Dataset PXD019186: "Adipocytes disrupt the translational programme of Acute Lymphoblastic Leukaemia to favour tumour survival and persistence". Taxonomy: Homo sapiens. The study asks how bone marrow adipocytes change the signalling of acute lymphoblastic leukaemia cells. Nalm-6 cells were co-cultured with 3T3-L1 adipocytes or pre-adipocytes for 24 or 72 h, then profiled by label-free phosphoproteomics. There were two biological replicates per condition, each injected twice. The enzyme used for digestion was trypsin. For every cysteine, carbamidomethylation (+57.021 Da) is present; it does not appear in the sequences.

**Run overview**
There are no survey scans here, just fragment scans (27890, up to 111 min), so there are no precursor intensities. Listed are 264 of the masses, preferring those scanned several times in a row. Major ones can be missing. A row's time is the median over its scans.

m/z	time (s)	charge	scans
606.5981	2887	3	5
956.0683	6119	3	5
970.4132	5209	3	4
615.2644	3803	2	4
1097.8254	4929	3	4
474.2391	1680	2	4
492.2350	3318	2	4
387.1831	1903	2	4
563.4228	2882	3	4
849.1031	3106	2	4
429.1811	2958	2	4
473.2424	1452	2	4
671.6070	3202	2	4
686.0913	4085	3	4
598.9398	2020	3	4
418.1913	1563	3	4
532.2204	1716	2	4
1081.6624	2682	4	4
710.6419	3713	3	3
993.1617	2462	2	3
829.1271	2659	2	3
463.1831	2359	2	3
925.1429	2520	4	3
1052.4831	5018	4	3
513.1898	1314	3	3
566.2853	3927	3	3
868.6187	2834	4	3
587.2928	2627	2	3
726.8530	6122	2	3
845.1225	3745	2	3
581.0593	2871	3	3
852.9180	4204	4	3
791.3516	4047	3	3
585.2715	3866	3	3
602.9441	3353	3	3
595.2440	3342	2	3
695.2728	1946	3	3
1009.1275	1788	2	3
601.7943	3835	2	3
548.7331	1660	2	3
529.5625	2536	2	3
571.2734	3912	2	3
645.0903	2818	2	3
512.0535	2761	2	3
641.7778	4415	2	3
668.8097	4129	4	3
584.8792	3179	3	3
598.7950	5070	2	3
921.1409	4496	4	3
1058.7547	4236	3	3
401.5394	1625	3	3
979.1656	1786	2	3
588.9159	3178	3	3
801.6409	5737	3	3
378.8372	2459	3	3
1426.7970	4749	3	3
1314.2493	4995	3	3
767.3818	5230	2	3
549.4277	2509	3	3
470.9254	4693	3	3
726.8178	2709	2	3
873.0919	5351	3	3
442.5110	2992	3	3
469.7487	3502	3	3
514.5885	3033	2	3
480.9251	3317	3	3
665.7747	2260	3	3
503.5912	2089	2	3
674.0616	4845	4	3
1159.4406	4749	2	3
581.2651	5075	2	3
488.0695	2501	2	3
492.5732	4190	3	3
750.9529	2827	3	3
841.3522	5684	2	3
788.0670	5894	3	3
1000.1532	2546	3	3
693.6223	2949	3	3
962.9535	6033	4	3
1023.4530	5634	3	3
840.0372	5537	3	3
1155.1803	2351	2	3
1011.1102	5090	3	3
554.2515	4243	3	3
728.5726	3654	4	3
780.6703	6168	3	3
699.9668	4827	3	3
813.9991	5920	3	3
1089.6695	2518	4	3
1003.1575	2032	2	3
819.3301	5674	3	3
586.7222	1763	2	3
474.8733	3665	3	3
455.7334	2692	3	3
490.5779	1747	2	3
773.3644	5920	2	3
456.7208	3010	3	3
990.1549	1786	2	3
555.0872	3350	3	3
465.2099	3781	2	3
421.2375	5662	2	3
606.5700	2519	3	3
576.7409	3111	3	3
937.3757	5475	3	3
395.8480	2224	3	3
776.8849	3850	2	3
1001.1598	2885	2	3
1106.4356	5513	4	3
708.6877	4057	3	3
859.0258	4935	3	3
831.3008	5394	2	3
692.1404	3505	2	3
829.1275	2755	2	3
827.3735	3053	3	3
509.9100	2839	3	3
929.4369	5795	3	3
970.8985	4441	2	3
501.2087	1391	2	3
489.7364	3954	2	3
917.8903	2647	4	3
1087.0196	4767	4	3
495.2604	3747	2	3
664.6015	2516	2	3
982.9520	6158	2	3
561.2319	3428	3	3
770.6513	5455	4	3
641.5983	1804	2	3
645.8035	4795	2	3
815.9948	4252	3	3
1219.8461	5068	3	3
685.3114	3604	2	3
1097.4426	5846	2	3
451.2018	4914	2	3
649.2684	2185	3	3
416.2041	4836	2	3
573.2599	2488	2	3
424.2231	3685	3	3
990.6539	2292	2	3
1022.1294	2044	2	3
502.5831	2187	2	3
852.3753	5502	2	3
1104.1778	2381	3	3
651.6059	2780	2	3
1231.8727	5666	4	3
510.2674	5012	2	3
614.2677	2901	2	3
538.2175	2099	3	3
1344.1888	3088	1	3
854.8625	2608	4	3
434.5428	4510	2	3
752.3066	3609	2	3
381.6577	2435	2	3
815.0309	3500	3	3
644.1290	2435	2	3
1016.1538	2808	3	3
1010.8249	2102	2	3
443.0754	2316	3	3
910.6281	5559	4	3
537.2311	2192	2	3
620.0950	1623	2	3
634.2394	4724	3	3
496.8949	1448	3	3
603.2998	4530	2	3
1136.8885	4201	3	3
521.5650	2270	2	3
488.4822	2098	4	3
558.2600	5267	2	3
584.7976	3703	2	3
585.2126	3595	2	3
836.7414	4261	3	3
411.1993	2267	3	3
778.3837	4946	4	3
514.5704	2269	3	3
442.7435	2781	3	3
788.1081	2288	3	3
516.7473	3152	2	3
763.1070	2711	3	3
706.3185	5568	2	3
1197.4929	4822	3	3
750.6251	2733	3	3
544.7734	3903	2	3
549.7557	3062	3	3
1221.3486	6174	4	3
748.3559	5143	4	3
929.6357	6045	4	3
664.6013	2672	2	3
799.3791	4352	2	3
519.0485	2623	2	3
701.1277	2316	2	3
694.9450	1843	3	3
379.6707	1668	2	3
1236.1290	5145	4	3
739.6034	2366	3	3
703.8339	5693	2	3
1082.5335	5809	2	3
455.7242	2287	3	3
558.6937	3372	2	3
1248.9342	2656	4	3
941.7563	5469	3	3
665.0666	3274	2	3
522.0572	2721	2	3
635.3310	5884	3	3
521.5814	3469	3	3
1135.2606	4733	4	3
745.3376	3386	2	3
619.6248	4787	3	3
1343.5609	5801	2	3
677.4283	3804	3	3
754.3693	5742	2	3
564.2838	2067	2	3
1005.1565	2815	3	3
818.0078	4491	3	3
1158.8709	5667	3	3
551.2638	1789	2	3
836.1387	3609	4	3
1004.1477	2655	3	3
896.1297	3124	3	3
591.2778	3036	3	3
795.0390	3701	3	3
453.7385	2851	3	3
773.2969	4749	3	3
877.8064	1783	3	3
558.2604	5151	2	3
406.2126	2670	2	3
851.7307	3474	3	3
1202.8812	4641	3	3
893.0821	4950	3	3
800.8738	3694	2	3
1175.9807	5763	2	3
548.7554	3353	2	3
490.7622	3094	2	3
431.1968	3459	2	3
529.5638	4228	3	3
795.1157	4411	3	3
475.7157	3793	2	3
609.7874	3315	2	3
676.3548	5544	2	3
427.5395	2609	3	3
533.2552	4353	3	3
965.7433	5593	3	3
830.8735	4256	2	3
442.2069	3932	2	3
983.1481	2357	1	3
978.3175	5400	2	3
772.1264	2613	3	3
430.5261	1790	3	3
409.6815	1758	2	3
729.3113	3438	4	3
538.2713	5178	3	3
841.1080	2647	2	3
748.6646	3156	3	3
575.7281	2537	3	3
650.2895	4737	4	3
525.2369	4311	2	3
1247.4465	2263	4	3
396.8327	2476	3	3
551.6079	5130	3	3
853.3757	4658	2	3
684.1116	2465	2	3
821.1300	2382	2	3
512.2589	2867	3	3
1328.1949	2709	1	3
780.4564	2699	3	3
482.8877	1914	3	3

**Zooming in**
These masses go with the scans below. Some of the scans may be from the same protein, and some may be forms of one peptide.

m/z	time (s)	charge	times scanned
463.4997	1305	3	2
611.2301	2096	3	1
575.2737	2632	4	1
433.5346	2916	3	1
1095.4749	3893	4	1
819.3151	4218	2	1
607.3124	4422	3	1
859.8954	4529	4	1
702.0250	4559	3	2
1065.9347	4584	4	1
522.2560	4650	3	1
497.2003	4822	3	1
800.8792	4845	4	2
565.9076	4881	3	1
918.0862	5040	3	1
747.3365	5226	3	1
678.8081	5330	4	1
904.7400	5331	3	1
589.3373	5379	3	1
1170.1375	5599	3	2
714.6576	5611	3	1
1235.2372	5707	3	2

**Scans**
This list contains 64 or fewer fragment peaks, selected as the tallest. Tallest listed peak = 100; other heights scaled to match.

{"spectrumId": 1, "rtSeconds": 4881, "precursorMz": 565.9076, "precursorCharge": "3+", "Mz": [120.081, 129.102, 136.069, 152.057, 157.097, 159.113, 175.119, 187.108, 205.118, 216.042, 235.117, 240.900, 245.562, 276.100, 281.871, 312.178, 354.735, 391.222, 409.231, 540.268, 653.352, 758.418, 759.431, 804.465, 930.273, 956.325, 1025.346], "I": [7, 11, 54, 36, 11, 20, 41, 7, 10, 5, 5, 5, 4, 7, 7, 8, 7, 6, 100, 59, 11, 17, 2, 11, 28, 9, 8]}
Putative peptide: S[Phospho]PEDEYELLMPHR
Probability: 80%
Alternative assignments: SPEDEY[Phospho]ELLMPHR (20%)
Localization is not certain.
Protein: Germinal center-associated signaling and motility protein (GCSAM, Q8N6F7)
Peak assignments for the first candidate: y1+ (175.119), y2+ (312.178), y3+ (409.231), y3++ (205.118), y4+ (540.268), y5+ (653.352), b7+ (930.273), y3-H2O+ (391.222), b8-H2O+ (1025.346), int(PH) (235.117)

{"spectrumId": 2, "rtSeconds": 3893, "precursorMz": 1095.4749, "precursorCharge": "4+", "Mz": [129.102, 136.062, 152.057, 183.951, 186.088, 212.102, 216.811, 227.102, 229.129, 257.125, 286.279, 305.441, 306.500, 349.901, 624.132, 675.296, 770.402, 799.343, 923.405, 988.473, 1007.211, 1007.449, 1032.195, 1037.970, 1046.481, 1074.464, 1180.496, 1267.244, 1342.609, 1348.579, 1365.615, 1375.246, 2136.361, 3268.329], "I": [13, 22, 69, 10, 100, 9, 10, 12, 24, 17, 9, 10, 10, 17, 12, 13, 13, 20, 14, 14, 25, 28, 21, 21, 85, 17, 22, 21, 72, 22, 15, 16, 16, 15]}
Putative peptide: unidentified

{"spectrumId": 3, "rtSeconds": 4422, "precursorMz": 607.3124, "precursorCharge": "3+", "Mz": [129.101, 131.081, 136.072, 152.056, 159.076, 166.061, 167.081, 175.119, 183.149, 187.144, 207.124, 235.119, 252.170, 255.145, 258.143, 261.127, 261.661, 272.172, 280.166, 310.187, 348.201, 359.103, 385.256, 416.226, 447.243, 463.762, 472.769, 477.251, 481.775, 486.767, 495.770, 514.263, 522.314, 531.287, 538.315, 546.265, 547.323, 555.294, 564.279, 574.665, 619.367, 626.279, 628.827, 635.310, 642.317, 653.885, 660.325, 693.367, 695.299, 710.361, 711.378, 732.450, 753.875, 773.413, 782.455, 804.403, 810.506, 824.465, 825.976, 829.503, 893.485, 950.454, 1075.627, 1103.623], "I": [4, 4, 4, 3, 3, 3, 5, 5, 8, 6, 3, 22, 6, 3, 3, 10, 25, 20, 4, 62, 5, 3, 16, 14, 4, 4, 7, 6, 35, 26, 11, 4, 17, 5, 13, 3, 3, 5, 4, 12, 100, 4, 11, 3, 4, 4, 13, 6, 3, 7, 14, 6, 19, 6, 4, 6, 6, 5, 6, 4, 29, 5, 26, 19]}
Putative peptide: IIYGDPVT[Phospho]FLPHLPR at M+2
Probability: 90%
Protein: E3 ubiquitin-protein ligase RNF213 (RNF213, Q63HN8)
Peak assignments: y1+ (175.119), y2+ (272.172), y3+ (385.256), y4+ (522.314), y4++ (261.661), y5+ (619.367), y5++ (310.187), y6+ (732.450), y10++ (628.827), y2-NH3+ (255.145), int(PH-CO) (207.124), int(PH) (235.119), int(LPH) (348.201)

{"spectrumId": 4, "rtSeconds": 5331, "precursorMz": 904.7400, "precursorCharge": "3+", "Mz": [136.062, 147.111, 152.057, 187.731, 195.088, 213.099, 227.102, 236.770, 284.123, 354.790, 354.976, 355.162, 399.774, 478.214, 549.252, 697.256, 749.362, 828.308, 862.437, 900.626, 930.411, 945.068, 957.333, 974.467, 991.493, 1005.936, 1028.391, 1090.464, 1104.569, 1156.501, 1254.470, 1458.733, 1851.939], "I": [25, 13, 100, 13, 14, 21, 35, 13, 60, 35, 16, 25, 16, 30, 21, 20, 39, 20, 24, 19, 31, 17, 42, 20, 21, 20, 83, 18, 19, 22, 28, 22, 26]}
Putative peptide: RGSTS[Phospho]GAMEAPEPGEALELSLAGAHGH
Probability: 35%
Alternative assignments: RGS[Phospho]TSGAMEAPEPGEALELSLAGAHGH (35%); RGST[Phospho]SGAMEAPEPGEALELSLAGAHGH (20%)
Localization is not certain.
Protein: INO80 complex subunit B (INO80B, Q9C086)
Peak assignments for the first candidate: y2+ (213.099), y5+ (478.214), y6+ (549.252), y8+ (749.362), y9+ (862.437), y10+ (991.493), y11+ (1104.569), y15+ (1458.733), b7+ (697.256), b8+ (828.308), b9+ (957.333), b10+ (1028.391), b12+ (1254.470), y2-H2O+ (195.088), b10-H3PO4+ (930.411), b12-H3PO4+ (1156.501), int(PE) (227.102), int(EPG) (284.123), int(PGEA) (355.162)

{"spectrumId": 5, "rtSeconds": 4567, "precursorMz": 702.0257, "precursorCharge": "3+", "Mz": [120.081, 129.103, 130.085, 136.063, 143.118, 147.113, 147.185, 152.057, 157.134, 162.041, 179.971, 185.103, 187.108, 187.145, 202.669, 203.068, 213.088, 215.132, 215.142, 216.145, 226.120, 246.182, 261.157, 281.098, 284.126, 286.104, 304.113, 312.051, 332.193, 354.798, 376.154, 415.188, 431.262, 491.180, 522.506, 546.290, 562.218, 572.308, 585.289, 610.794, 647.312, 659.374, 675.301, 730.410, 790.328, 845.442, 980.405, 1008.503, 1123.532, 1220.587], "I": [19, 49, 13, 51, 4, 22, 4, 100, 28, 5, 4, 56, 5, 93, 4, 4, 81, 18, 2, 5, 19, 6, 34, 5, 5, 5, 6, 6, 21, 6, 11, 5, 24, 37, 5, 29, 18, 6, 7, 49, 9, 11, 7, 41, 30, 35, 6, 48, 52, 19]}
Putative peptide: KAY[Phospho]VRLAPDYDALDVANK at M+2
Probability: 90%
Protein: Large ribosomal subunit protein uL23 (RPL23A, P62750)
Peak assignments: y1+ (147.113), y2+ (261.157), y3+ (332.193), y4+ (431.262), y5+ (546.290), y6+ (659.374), y7+ (730.410), y8+ (845.442), y9+ (1008.503), y10+ (1123.532), y11+ (1220.587), y11++ (610.794), y1-H2O+ (129.103), y1-NH3+ (130.085), int(APD) (284.126), int(PDY) (376.154), int(PDYD) (491.180), int(PDYDA) (562.218), int(PDYDAL) (675.301)

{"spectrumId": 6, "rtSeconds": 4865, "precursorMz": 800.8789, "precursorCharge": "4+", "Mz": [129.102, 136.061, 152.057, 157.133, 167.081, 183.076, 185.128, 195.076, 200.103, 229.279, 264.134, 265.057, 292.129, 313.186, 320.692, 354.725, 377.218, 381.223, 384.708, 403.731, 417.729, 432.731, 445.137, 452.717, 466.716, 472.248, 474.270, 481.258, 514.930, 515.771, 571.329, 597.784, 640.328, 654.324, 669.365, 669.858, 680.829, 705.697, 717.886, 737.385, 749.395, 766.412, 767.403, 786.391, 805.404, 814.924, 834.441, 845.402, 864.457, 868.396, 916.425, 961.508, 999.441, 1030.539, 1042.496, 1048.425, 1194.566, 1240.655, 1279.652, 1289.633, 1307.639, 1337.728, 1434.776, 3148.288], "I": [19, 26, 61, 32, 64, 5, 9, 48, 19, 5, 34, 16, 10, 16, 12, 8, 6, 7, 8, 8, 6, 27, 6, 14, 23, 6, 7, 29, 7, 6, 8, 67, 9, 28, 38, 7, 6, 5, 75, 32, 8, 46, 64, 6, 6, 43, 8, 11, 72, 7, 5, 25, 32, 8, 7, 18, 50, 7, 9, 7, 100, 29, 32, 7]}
Putative peptide: VKEVHDELEDLPS[Phospho]PPPPLS[Phospho]PPPTTSPHK
Probability: 90%
Protein: Gephyrin (GPHN, Q9NQX3)
Peak assignments: y3+ (381.223), y7+ (767.403), y8+ (864.457), y8++ (432.731), y9+ (961.508), y9++ (481.258), b10+ (1194.566), b10++ (597.784), b11+ (1307.639), b11++ (654.324), y1-H2O+ (129.102), y7-H2O+ (749.395), y9-H2O++ (472.248), y10-H3PO4+ (1030.539), y10-H3PO4++ (515.771), y12-H3PO4+ (1240.655), y13-H3PO4+ (1337.728), y13-H3PO4++ (669.365), y14-H3PO4+ (1434.776), y14-H3PO4++ (717.886), y15-H3PO4++ (766.412), b11-H2O+ (1289.633), a11+ (1279.652), int(PS[Phospho]) (265.057)

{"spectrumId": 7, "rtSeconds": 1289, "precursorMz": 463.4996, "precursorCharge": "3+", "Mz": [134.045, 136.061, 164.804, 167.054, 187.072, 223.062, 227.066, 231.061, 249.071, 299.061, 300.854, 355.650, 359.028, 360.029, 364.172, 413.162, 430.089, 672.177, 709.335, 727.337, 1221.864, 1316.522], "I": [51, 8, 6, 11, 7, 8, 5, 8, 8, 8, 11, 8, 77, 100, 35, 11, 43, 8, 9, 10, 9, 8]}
Putative peptide: KRET[Phospho]DDEGEDD
Probability: 90%
Protein: Acidic leucine-rich nuclear phosphoprotein 32 family member B (ANP32B, Q92688)
Peak assignments: y1+ (134.045), y2+ (249.071), b5++ (355.650), b6++ (413.162), y2-H2O+ (231.061), b6-H3PO4+ (727.337), b6-H3PO4++ (364.172)

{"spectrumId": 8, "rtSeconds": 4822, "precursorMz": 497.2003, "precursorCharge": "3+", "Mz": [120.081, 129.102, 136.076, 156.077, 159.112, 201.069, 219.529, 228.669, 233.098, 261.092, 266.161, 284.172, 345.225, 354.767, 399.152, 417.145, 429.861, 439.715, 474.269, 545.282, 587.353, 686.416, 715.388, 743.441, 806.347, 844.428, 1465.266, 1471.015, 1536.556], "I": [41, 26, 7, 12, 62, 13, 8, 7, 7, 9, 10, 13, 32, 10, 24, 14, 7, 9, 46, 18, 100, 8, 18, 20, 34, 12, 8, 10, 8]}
Putative peptide: S[Phospho]SMEMEGIFNHK
Probability: 45%
Alternative assignments: SS[Phospho]MEMEGIFNHK (40%)
Localization is not certain.
Protein: Triple functional domain protein (TRIO, O75962)
Peak assignments for the first candidate: y2+ (284.172), y4+ (545.282), y6+ (715.388), y7+ (844.428), y1-H2O+ (129.102), y2-H2O+ (266.161), b4-H3PO4+ (417.145), immonium F (120.081)

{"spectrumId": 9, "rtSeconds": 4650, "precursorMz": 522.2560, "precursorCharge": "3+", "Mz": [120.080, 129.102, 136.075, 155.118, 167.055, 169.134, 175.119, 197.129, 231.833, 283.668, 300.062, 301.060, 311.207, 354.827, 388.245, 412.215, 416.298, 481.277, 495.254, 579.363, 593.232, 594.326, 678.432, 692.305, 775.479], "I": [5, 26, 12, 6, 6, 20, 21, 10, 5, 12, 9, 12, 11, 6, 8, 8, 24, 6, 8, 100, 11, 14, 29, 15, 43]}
Putative peptide: S[Phospho]IKS[Phospho]DVPVYLKR
Probability: 99%
Protein: Centrosomal protein of 170 kDa (CEP170, Q5SW79)
Peak assignments: y1+ (175.119), y3+ (416.298), y4+ (579.363), y5+ (678.432), y6+ (775.479), y6++ (388.245), b3-H3PO4+ (311.207), b5-H3PO4+ (593.232), b6-H3PO4+ (692.305), int(VP-CO) (169.134), int(VP) (197.129), immonium Y (136.075)

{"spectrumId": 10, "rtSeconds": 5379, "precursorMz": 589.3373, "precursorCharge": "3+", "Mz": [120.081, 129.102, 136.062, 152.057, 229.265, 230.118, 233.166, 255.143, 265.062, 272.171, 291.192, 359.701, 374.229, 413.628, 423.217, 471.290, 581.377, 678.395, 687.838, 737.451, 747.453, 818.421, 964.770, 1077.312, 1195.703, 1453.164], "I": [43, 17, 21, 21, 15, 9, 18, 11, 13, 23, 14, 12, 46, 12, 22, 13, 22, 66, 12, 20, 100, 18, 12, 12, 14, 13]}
Putative peptide: IKVEPVALAPS[Phospho]PVIPR
Probability: 90%
Protein: Transcription initiation factor TFIID subunit 3 (TAF3, Q5VWG9)
Peak assignments: y2+ (272.171), y5+ (581.377), y5++ (291.192), y7++ (423.217), b7+ (737.451), y2-NH3+ (255.143), y7-H3PO4+ (747.453), y7-H3PO4++ (374.229)

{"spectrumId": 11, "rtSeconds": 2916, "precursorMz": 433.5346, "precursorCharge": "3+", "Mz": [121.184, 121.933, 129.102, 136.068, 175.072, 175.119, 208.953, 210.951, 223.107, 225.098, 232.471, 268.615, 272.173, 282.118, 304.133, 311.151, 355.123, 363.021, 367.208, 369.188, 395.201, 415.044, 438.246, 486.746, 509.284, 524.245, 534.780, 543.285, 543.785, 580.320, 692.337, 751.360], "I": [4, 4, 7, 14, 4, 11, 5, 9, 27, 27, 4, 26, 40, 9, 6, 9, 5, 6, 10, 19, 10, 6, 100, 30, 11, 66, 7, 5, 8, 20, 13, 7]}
Putative peptide: SHGLEPAAPS[Phospho]PR
Probability: 99%
Protein: Proline-rich protein 12 (PRR12, Q9ULL5)
Peak assignments: y1+ (175.119), y2+ (272.173), y4++ (268.615), y5++ (304.133), b2+ (225.098), b3+ (282.118), b4+ (395.201), b5+ (524.245), b6++ (311.151), b7+ (692.337), y4-H3PO4+ (438.246), y5-H3PO4+ (509.284), y6-H3PO4+ (580.320), a4+ (367.208)

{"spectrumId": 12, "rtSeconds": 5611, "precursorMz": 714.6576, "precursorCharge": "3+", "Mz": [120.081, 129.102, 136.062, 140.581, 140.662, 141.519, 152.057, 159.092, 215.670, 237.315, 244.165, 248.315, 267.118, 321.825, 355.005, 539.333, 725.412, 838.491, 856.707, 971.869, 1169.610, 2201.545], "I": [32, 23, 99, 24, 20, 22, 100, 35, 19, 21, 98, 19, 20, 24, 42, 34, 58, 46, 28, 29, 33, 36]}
Putative peptide: RPTLAWLEDSSSCS[Phospho]DIPK
Probability: 35%
Alternative assignments: RPTLAWLEDSSS[Phospho]CSDIPK (30%); RPTLAWLEDSS[Phospho]SCSDIPK (15%); RPTLAWLEDS[Phospho]SSCSDIPK (10%)
Localization is not certain.
Protein: Dual E2 ubiquitin-conjugating enzyme/E3 ubiquitin-protein ligase BIRC6 (BIRC6, Q9NR09)
Peak assignments for the first candidate: y2+ (244.165), b5+ (539.333), b6+ (725.412), b7+ (838.491), b10+ (1169.610), y1-H2O+ (129.102), immonium W (159.092)

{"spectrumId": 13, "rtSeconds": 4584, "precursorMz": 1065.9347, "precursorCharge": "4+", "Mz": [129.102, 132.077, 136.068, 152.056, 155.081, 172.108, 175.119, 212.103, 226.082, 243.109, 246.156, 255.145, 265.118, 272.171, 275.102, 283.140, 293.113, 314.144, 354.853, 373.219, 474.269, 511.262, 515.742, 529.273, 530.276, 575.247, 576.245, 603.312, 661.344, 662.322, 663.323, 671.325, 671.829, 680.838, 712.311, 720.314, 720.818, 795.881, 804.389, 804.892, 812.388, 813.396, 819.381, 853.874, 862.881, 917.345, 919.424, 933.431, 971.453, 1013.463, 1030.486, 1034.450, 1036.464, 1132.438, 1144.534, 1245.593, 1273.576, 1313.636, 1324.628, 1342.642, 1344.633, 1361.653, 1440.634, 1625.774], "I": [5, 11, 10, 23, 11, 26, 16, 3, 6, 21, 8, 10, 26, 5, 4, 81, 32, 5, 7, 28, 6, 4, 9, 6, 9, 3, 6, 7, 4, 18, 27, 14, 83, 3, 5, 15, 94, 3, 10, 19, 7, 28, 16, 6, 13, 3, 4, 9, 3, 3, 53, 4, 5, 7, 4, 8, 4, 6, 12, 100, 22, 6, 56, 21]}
Putative peptide: none found

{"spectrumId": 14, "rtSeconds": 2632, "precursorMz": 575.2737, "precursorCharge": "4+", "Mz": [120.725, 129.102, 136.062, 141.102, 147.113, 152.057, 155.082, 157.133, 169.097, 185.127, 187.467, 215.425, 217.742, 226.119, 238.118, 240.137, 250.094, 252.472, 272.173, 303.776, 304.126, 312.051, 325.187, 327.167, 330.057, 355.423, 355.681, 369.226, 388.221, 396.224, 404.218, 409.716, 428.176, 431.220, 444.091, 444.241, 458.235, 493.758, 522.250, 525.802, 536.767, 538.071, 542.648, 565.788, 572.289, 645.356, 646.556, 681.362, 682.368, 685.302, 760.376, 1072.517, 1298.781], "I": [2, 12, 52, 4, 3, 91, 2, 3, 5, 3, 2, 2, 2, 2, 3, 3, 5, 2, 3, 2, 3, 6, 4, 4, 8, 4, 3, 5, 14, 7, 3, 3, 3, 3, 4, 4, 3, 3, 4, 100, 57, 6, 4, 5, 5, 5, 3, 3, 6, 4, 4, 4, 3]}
Putative peptide: APVQPQQS[Phospho]PAAAPGGTDEKPSGK
Probability: 90%
Protein: 26S proteasome non-ATPase regulatory subunit 2 (PSMD2, Q13200)
Peak assignments: y1+ (147.113), y4+ (388.221), y6+ (645.356), y7+ (760.376), y8++ (431.220), y11+ (1072.517), y11++ (536.767), y12++ (572.289), b2+ (169.097), b4+ (396.224), y1-H2O+ (129.102), a2+ (141.102), int(APG) (226.119), int(PVQ) (325.187), int(PGGTD) (428.176)

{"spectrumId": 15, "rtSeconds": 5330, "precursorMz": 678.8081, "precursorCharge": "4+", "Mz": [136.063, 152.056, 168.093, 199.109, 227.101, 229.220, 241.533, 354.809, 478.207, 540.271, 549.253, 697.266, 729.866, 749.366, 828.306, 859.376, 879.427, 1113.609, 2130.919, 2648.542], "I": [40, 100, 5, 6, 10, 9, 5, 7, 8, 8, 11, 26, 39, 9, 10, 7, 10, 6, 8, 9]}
Putative peptide: RGSTS[Phospho]GAMEAPEPGEALELSLAGAHGH
Probability: 35%
Alternative assignments: RGS[Phospho]TSGAMEAPEPGEALELSLAGAHGH (35%); RGST[Phospho]SGAMEAPEPGEALELSLAGAHGH (20%)
Localization is not certain.
Protein: INO80 complex subunit B (INO80B, Q9C086)
Peak assignments for the first candidate: y6+ (549.253), y8+ (749.366), y15++ (729.866), b7+ (697.266), b8+ (828.306), b9-H3PO4+ (859.376)

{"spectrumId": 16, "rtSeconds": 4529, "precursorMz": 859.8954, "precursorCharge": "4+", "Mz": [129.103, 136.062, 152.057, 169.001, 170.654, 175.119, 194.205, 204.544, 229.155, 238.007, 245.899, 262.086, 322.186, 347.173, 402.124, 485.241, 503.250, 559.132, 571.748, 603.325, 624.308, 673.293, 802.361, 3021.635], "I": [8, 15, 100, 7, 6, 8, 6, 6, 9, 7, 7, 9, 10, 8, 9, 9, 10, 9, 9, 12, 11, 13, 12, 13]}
Putative peptide: not identified

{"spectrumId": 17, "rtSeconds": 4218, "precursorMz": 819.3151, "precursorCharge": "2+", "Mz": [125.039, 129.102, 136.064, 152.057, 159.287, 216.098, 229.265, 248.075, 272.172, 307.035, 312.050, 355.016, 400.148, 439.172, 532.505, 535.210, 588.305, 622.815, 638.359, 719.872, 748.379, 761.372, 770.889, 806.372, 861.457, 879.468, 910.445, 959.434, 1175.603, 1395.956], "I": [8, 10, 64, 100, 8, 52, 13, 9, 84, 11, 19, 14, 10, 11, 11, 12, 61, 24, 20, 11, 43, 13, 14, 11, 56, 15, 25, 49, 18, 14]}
Putative peptide: SQDS[Phospho]YPGSPSLS[Phospho]PR
Probability: 65%
Alternative assignments: SQDSYPGS[Phospho]PSLS[Phospho]PR (20%)
Localization is not certain.
Protein: Ran-binding protein 10 (RANBP10, Q6VN20)
Peak assignments for the first candidate: y2+ (272.172), y3+ (439.172), b2+ (216.098), y6-H3PO4+ (638.359), y9-H3PO4+ (879.468), y9-H2O+ (959.434), b4-H3PO4+ (400.148)

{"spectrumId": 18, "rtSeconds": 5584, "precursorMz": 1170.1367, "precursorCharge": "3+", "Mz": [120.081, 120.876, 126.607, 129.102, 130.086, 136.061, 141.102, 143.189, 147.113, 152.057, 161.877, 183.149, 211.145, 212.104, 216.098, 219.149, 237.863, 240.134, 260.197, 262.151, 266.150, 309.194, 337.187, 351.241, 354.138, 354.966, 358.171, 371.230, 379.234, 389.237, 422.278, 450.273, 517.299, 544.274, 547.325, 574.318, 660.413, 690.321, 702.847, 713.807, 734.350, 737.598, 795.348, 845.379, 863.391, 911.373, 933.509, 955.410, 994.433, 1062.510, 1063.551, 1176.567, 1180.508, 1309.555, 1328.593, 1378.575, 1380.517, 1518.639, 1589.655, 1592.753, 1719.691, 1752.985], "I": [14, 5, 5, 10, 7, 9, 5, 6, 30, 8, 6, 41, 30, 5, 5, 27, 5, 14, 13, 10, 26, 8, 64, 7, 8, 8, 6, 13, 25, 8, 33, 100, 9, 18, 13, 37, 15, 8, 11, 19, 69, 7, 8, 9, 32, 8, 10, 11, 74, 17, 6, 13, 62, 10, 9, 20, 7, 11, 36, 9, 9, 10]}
Putative peptide: LPPAAPIADSENNNSTMAS[Phospho]AS[Phospho]EGEMECGQELK
Probability: 70%
Alternative assignments: LPPAAPIADSENNNS[Phospho]TMASAS[Phospho]EGEMECGQELK (10%); LPPAAPIADSENNNST[Phospho]MASAS[Phospho]EGEMECGQELK (10%)
Localization is not certain.
Protein: E3 ubiquitin-protein ligase RNF213 (RNF213, Q63HN8)
Peak assignments for the first candidate: y1+ (147.113), y2+ (260.197), y3+ (389.237), y4+ (517.299), y5+ (574.318), y6+ (734.350), y7+ (863.391), y8+ (994.433), y10+ (1180.508), y11+ (1309.555), b2+ (211.145), b4+ (379.234), b5+ (450.273), b6+ (547.325), b7+ (660.413), b10+ (933.509), b16+ (1592.753), y1-H2O+ (129.102), y1-NH3+ (130.086), y3-H2O+ (371.230), y7-H2O+ (845.379), y12-H3PO4+ (1378.575), a2+ (183.149), a4+ (351.241), a5+ (422.278), int(PAA) (240.134), int(PPA) (266.150), int(PPAA) (337.187)

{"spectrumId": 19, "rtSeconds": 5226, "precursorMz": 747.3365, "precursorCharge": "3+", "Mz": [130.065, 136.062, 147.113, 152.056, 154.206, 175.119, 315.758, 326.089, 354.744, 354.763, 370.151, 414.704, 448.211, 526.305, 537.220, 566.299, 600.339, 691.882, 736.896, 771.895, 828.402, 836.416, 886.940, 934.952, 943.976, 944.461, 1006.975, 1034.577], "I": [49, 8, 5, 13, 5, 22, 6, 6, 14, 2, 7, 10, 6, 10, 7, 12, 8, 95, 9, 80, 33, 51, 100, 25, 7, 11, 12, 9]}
Putative peptide: S[Phospho]WNTECPSFPGERPLQVR
Probability: 90%
Protein: DNA repair-scaffolding protein (SPIDR, Q14159)
Peak assignments: y1+ (175.119), y9++ (526.305), y12++ (691.882), y13++ (771.895), y14++ (836.416), y15++ (886.940), y9-NH3+ (1034.577), y16-H2O++ (934.952), b3-H3PO4+ (370.151), a2+ (326.089)

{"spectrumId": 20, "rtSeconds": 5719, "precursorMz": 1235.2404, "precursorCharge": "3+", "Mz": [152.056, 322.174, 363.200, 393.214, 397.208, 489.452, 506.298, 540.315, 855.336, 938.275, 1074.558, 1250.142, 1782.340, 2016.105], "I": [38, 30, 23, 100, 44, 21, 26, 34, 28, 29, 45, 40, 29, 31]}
Putative peptide: [Gln->pyro-Glu]-QLPALDGSLMGPES[Phospho]PPAQEEEAPVS[Phospho]PHKKPAPQK
Probability: 45%
Alternative assignments: [Gln->pyro-Glu]-QLPALDGS[Phospho]LMGPESPPAQEEEAPVS[Phospho]PHKKPAPQK (10%)
Localization is not certain.
Protein: Protein KRI1 homolog (KRI1, Q8N9T8), if the peptide is right
Peak assignments for the first candidate: y5+ (540.315), b3+ (322.174), b4+ (393.214), b5+ (506.298), int(PALD) (397.208)

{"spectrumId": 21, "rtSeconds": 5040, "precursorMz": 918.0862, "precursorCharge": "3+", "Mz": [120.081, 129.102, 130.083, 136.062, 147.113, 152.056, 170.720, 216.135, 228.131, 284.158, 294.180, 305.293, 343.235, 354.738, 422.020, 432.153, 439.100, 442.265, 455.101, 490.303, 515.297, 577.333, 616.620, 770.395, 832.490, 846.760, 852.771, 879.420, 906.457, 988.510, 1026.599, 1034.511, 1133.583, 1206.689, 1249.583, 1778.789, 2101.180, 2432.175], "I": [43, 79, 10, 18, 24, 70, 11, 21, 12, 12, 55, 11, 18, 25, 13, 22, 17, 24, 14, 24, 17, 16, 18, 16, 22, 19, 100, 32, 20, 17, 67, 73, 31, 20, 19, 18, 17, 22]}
Putative peptide: EGALS[Phospho]RVSDES[Phospho]LSKVQEAESPVFK
Probability: 35%
Alternative assignments: EGALS[Phospho]RVSDESLS[Phospho]KVQEAESPVFK (30%); EGALSRVS[Phospho]DES[Phospho]LSKVQEAESPVFK (10%); EGALSRVS[Phospho]DESLS[Phospho]KVQEAESPVFK (10%)
Localization is not certain.
Protein: Sodium-dependent phosphate transporter 2 (SLC20A2, Q08357)
Peak assignments for the first candidate: y1+ (147.113), y2+ (294.180), y4+ (490.303), y5+ (577.333), y8+ (906.457), y9+ (1034.511), y10+ (1133.583), y15++ (879.420), y1-H2O+ (129.102), int(SPV) (284.158), immonium F (120.081)

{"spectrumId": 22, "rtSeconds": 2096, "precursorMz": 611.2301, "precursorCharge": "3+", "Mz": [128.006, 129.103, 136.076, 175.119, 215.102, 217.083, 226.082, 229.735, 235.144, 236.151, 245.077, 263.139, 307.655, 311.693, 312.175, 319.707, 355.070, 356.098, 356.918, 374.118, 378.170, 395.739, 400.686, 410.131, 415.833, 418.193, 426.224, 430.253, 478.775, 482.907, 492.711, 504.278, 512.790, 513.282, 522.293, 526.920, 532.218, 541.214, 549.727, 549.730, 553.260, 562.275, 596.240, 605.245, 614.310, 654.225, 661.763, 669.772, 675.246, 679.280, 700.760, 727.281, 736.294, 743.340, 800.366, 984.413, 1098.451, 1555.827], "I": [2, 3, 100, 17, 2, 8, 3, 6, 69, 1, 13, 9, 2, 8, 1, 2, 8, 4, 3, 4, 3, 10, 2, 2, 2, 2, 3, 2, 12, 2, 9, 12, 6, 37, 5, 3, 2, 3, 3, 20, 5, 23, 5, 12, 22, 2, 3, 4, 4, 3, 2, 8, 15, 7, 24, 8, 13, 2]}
Putative peptide: YVDEENS[Phospho]DGETSNHR
Probability: 99%
Protein: Protein KRI1 homolog (KRI1, Q8N9T8)
Peak assignments: y1+ (175.119), y2+ (312.175), y3+ (426.224), y5+ (614.310), y5++ (307.655), y6+ (743.340), y7+ (800.366), y7++ (400.686), b2+ (263.139), b3+ (378.170), y9-H3PO4+ (984.413), y9-H3PO4++ (492.711), y10-H3PO4+ (1098.451), y10-H3PO4++ (549.730), y11-H2O++ (654.225), y13-H3PO4++ (736.294), a2+ (235.144), int(VD) (215.102), int(DE-CO) (217.083), int(DE) (245.077), int(DEE) (374.118), immonium Y (136.076)

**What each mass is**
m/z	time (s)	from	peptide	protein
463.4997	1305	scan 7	KRET[Phospho]DDEGEDD	ANP32B
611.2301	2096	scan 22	YVDEENS[Phospho]DGETSNHR	KRI1
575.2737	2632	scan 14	APVQPQQS[Phospho]PAAAPGGTDEKPSGK	PSMD2
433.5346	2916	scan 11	SHGLEPAAPS[Phospho]PR	PRR12
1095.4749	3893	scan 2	unknown	-
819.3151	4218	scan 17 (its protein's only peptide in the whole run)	SQDS[Phospho]YPGSPSLS[Phospho]PR (site uncertain)	RANBP10 (rests on one peptide)
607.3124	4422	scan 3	IIYGDPVT[Phospho]FLPHLPR at M+2	RNF213
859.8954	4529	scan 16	unknown	-
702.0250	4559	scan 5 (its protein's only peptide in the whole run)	KAY[Phospho]VRLAPDYDALDVANK at M+2	RPL23A (rests on one peptide)
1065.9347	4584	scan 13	unknown	-
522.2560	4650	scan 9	S[Phospho]IKS[Phospho]DVPVYLKR	CEP170
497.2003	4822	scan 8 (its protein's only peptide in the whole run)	S[Phospho]SMEMEGIFNHK (site uncertain)	TRIO (rests on one peptide)
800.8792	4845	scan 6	VKEVHDELEDLPS[Phospho]PPPPLS[Phospho]PPPTTSPHK	GPHN
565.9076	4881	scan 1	S[Phospho]PEDEYELLMPHR (site uncertain)	GCSAM
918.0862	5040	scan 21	EGALS[Phospho]RVSDES[Phospho]LSKVQEAESPVFK (site uncertain)	SLC20A2
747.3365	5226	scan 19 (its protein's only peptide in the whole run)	S[Phospho]WNTECPSFPGERPLQVR	SPIDR (rests on one peptide)
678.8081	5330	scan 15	RGSTS[Phospho]GAMEAPEPGEALELSLAGAHGH (site uncertain)	INO80B
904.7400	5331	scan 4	RGSTS[Phospho]GAMEAPEPGEALELSLAGAHGH (site uncertain)	INO80B
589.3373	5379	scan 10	IKVEPVALAPS[Phospho]PVIPR	TAF3
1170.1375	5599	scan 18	LPPAAPIADSENNNSTMAS[Phospho]AS[Phospho]EGEMECGQELK (site uncertain)	RNF213
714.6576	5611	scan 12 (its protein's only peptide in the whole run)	RPTLAWLEDSSSCS[Phospho]DIPK (site uncertain)	BIRC6 (rests on one peptide)
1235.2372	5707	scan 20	[Gln->pyro-Glu]-QLPALDGSLMGPES[Phospho]PPAQEEEAPVS[Phospho]PHKKPAPQK (only a guess)	KRI1, if the peptide is right

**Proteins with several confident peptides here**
- Scans 3 and 18: 2 peptides of E3 ubiquitin-protein ligase RNF213 (RNF213, Q63HN8). These scans cover residues 25-56 and 4717-4731 of its 5207 residues.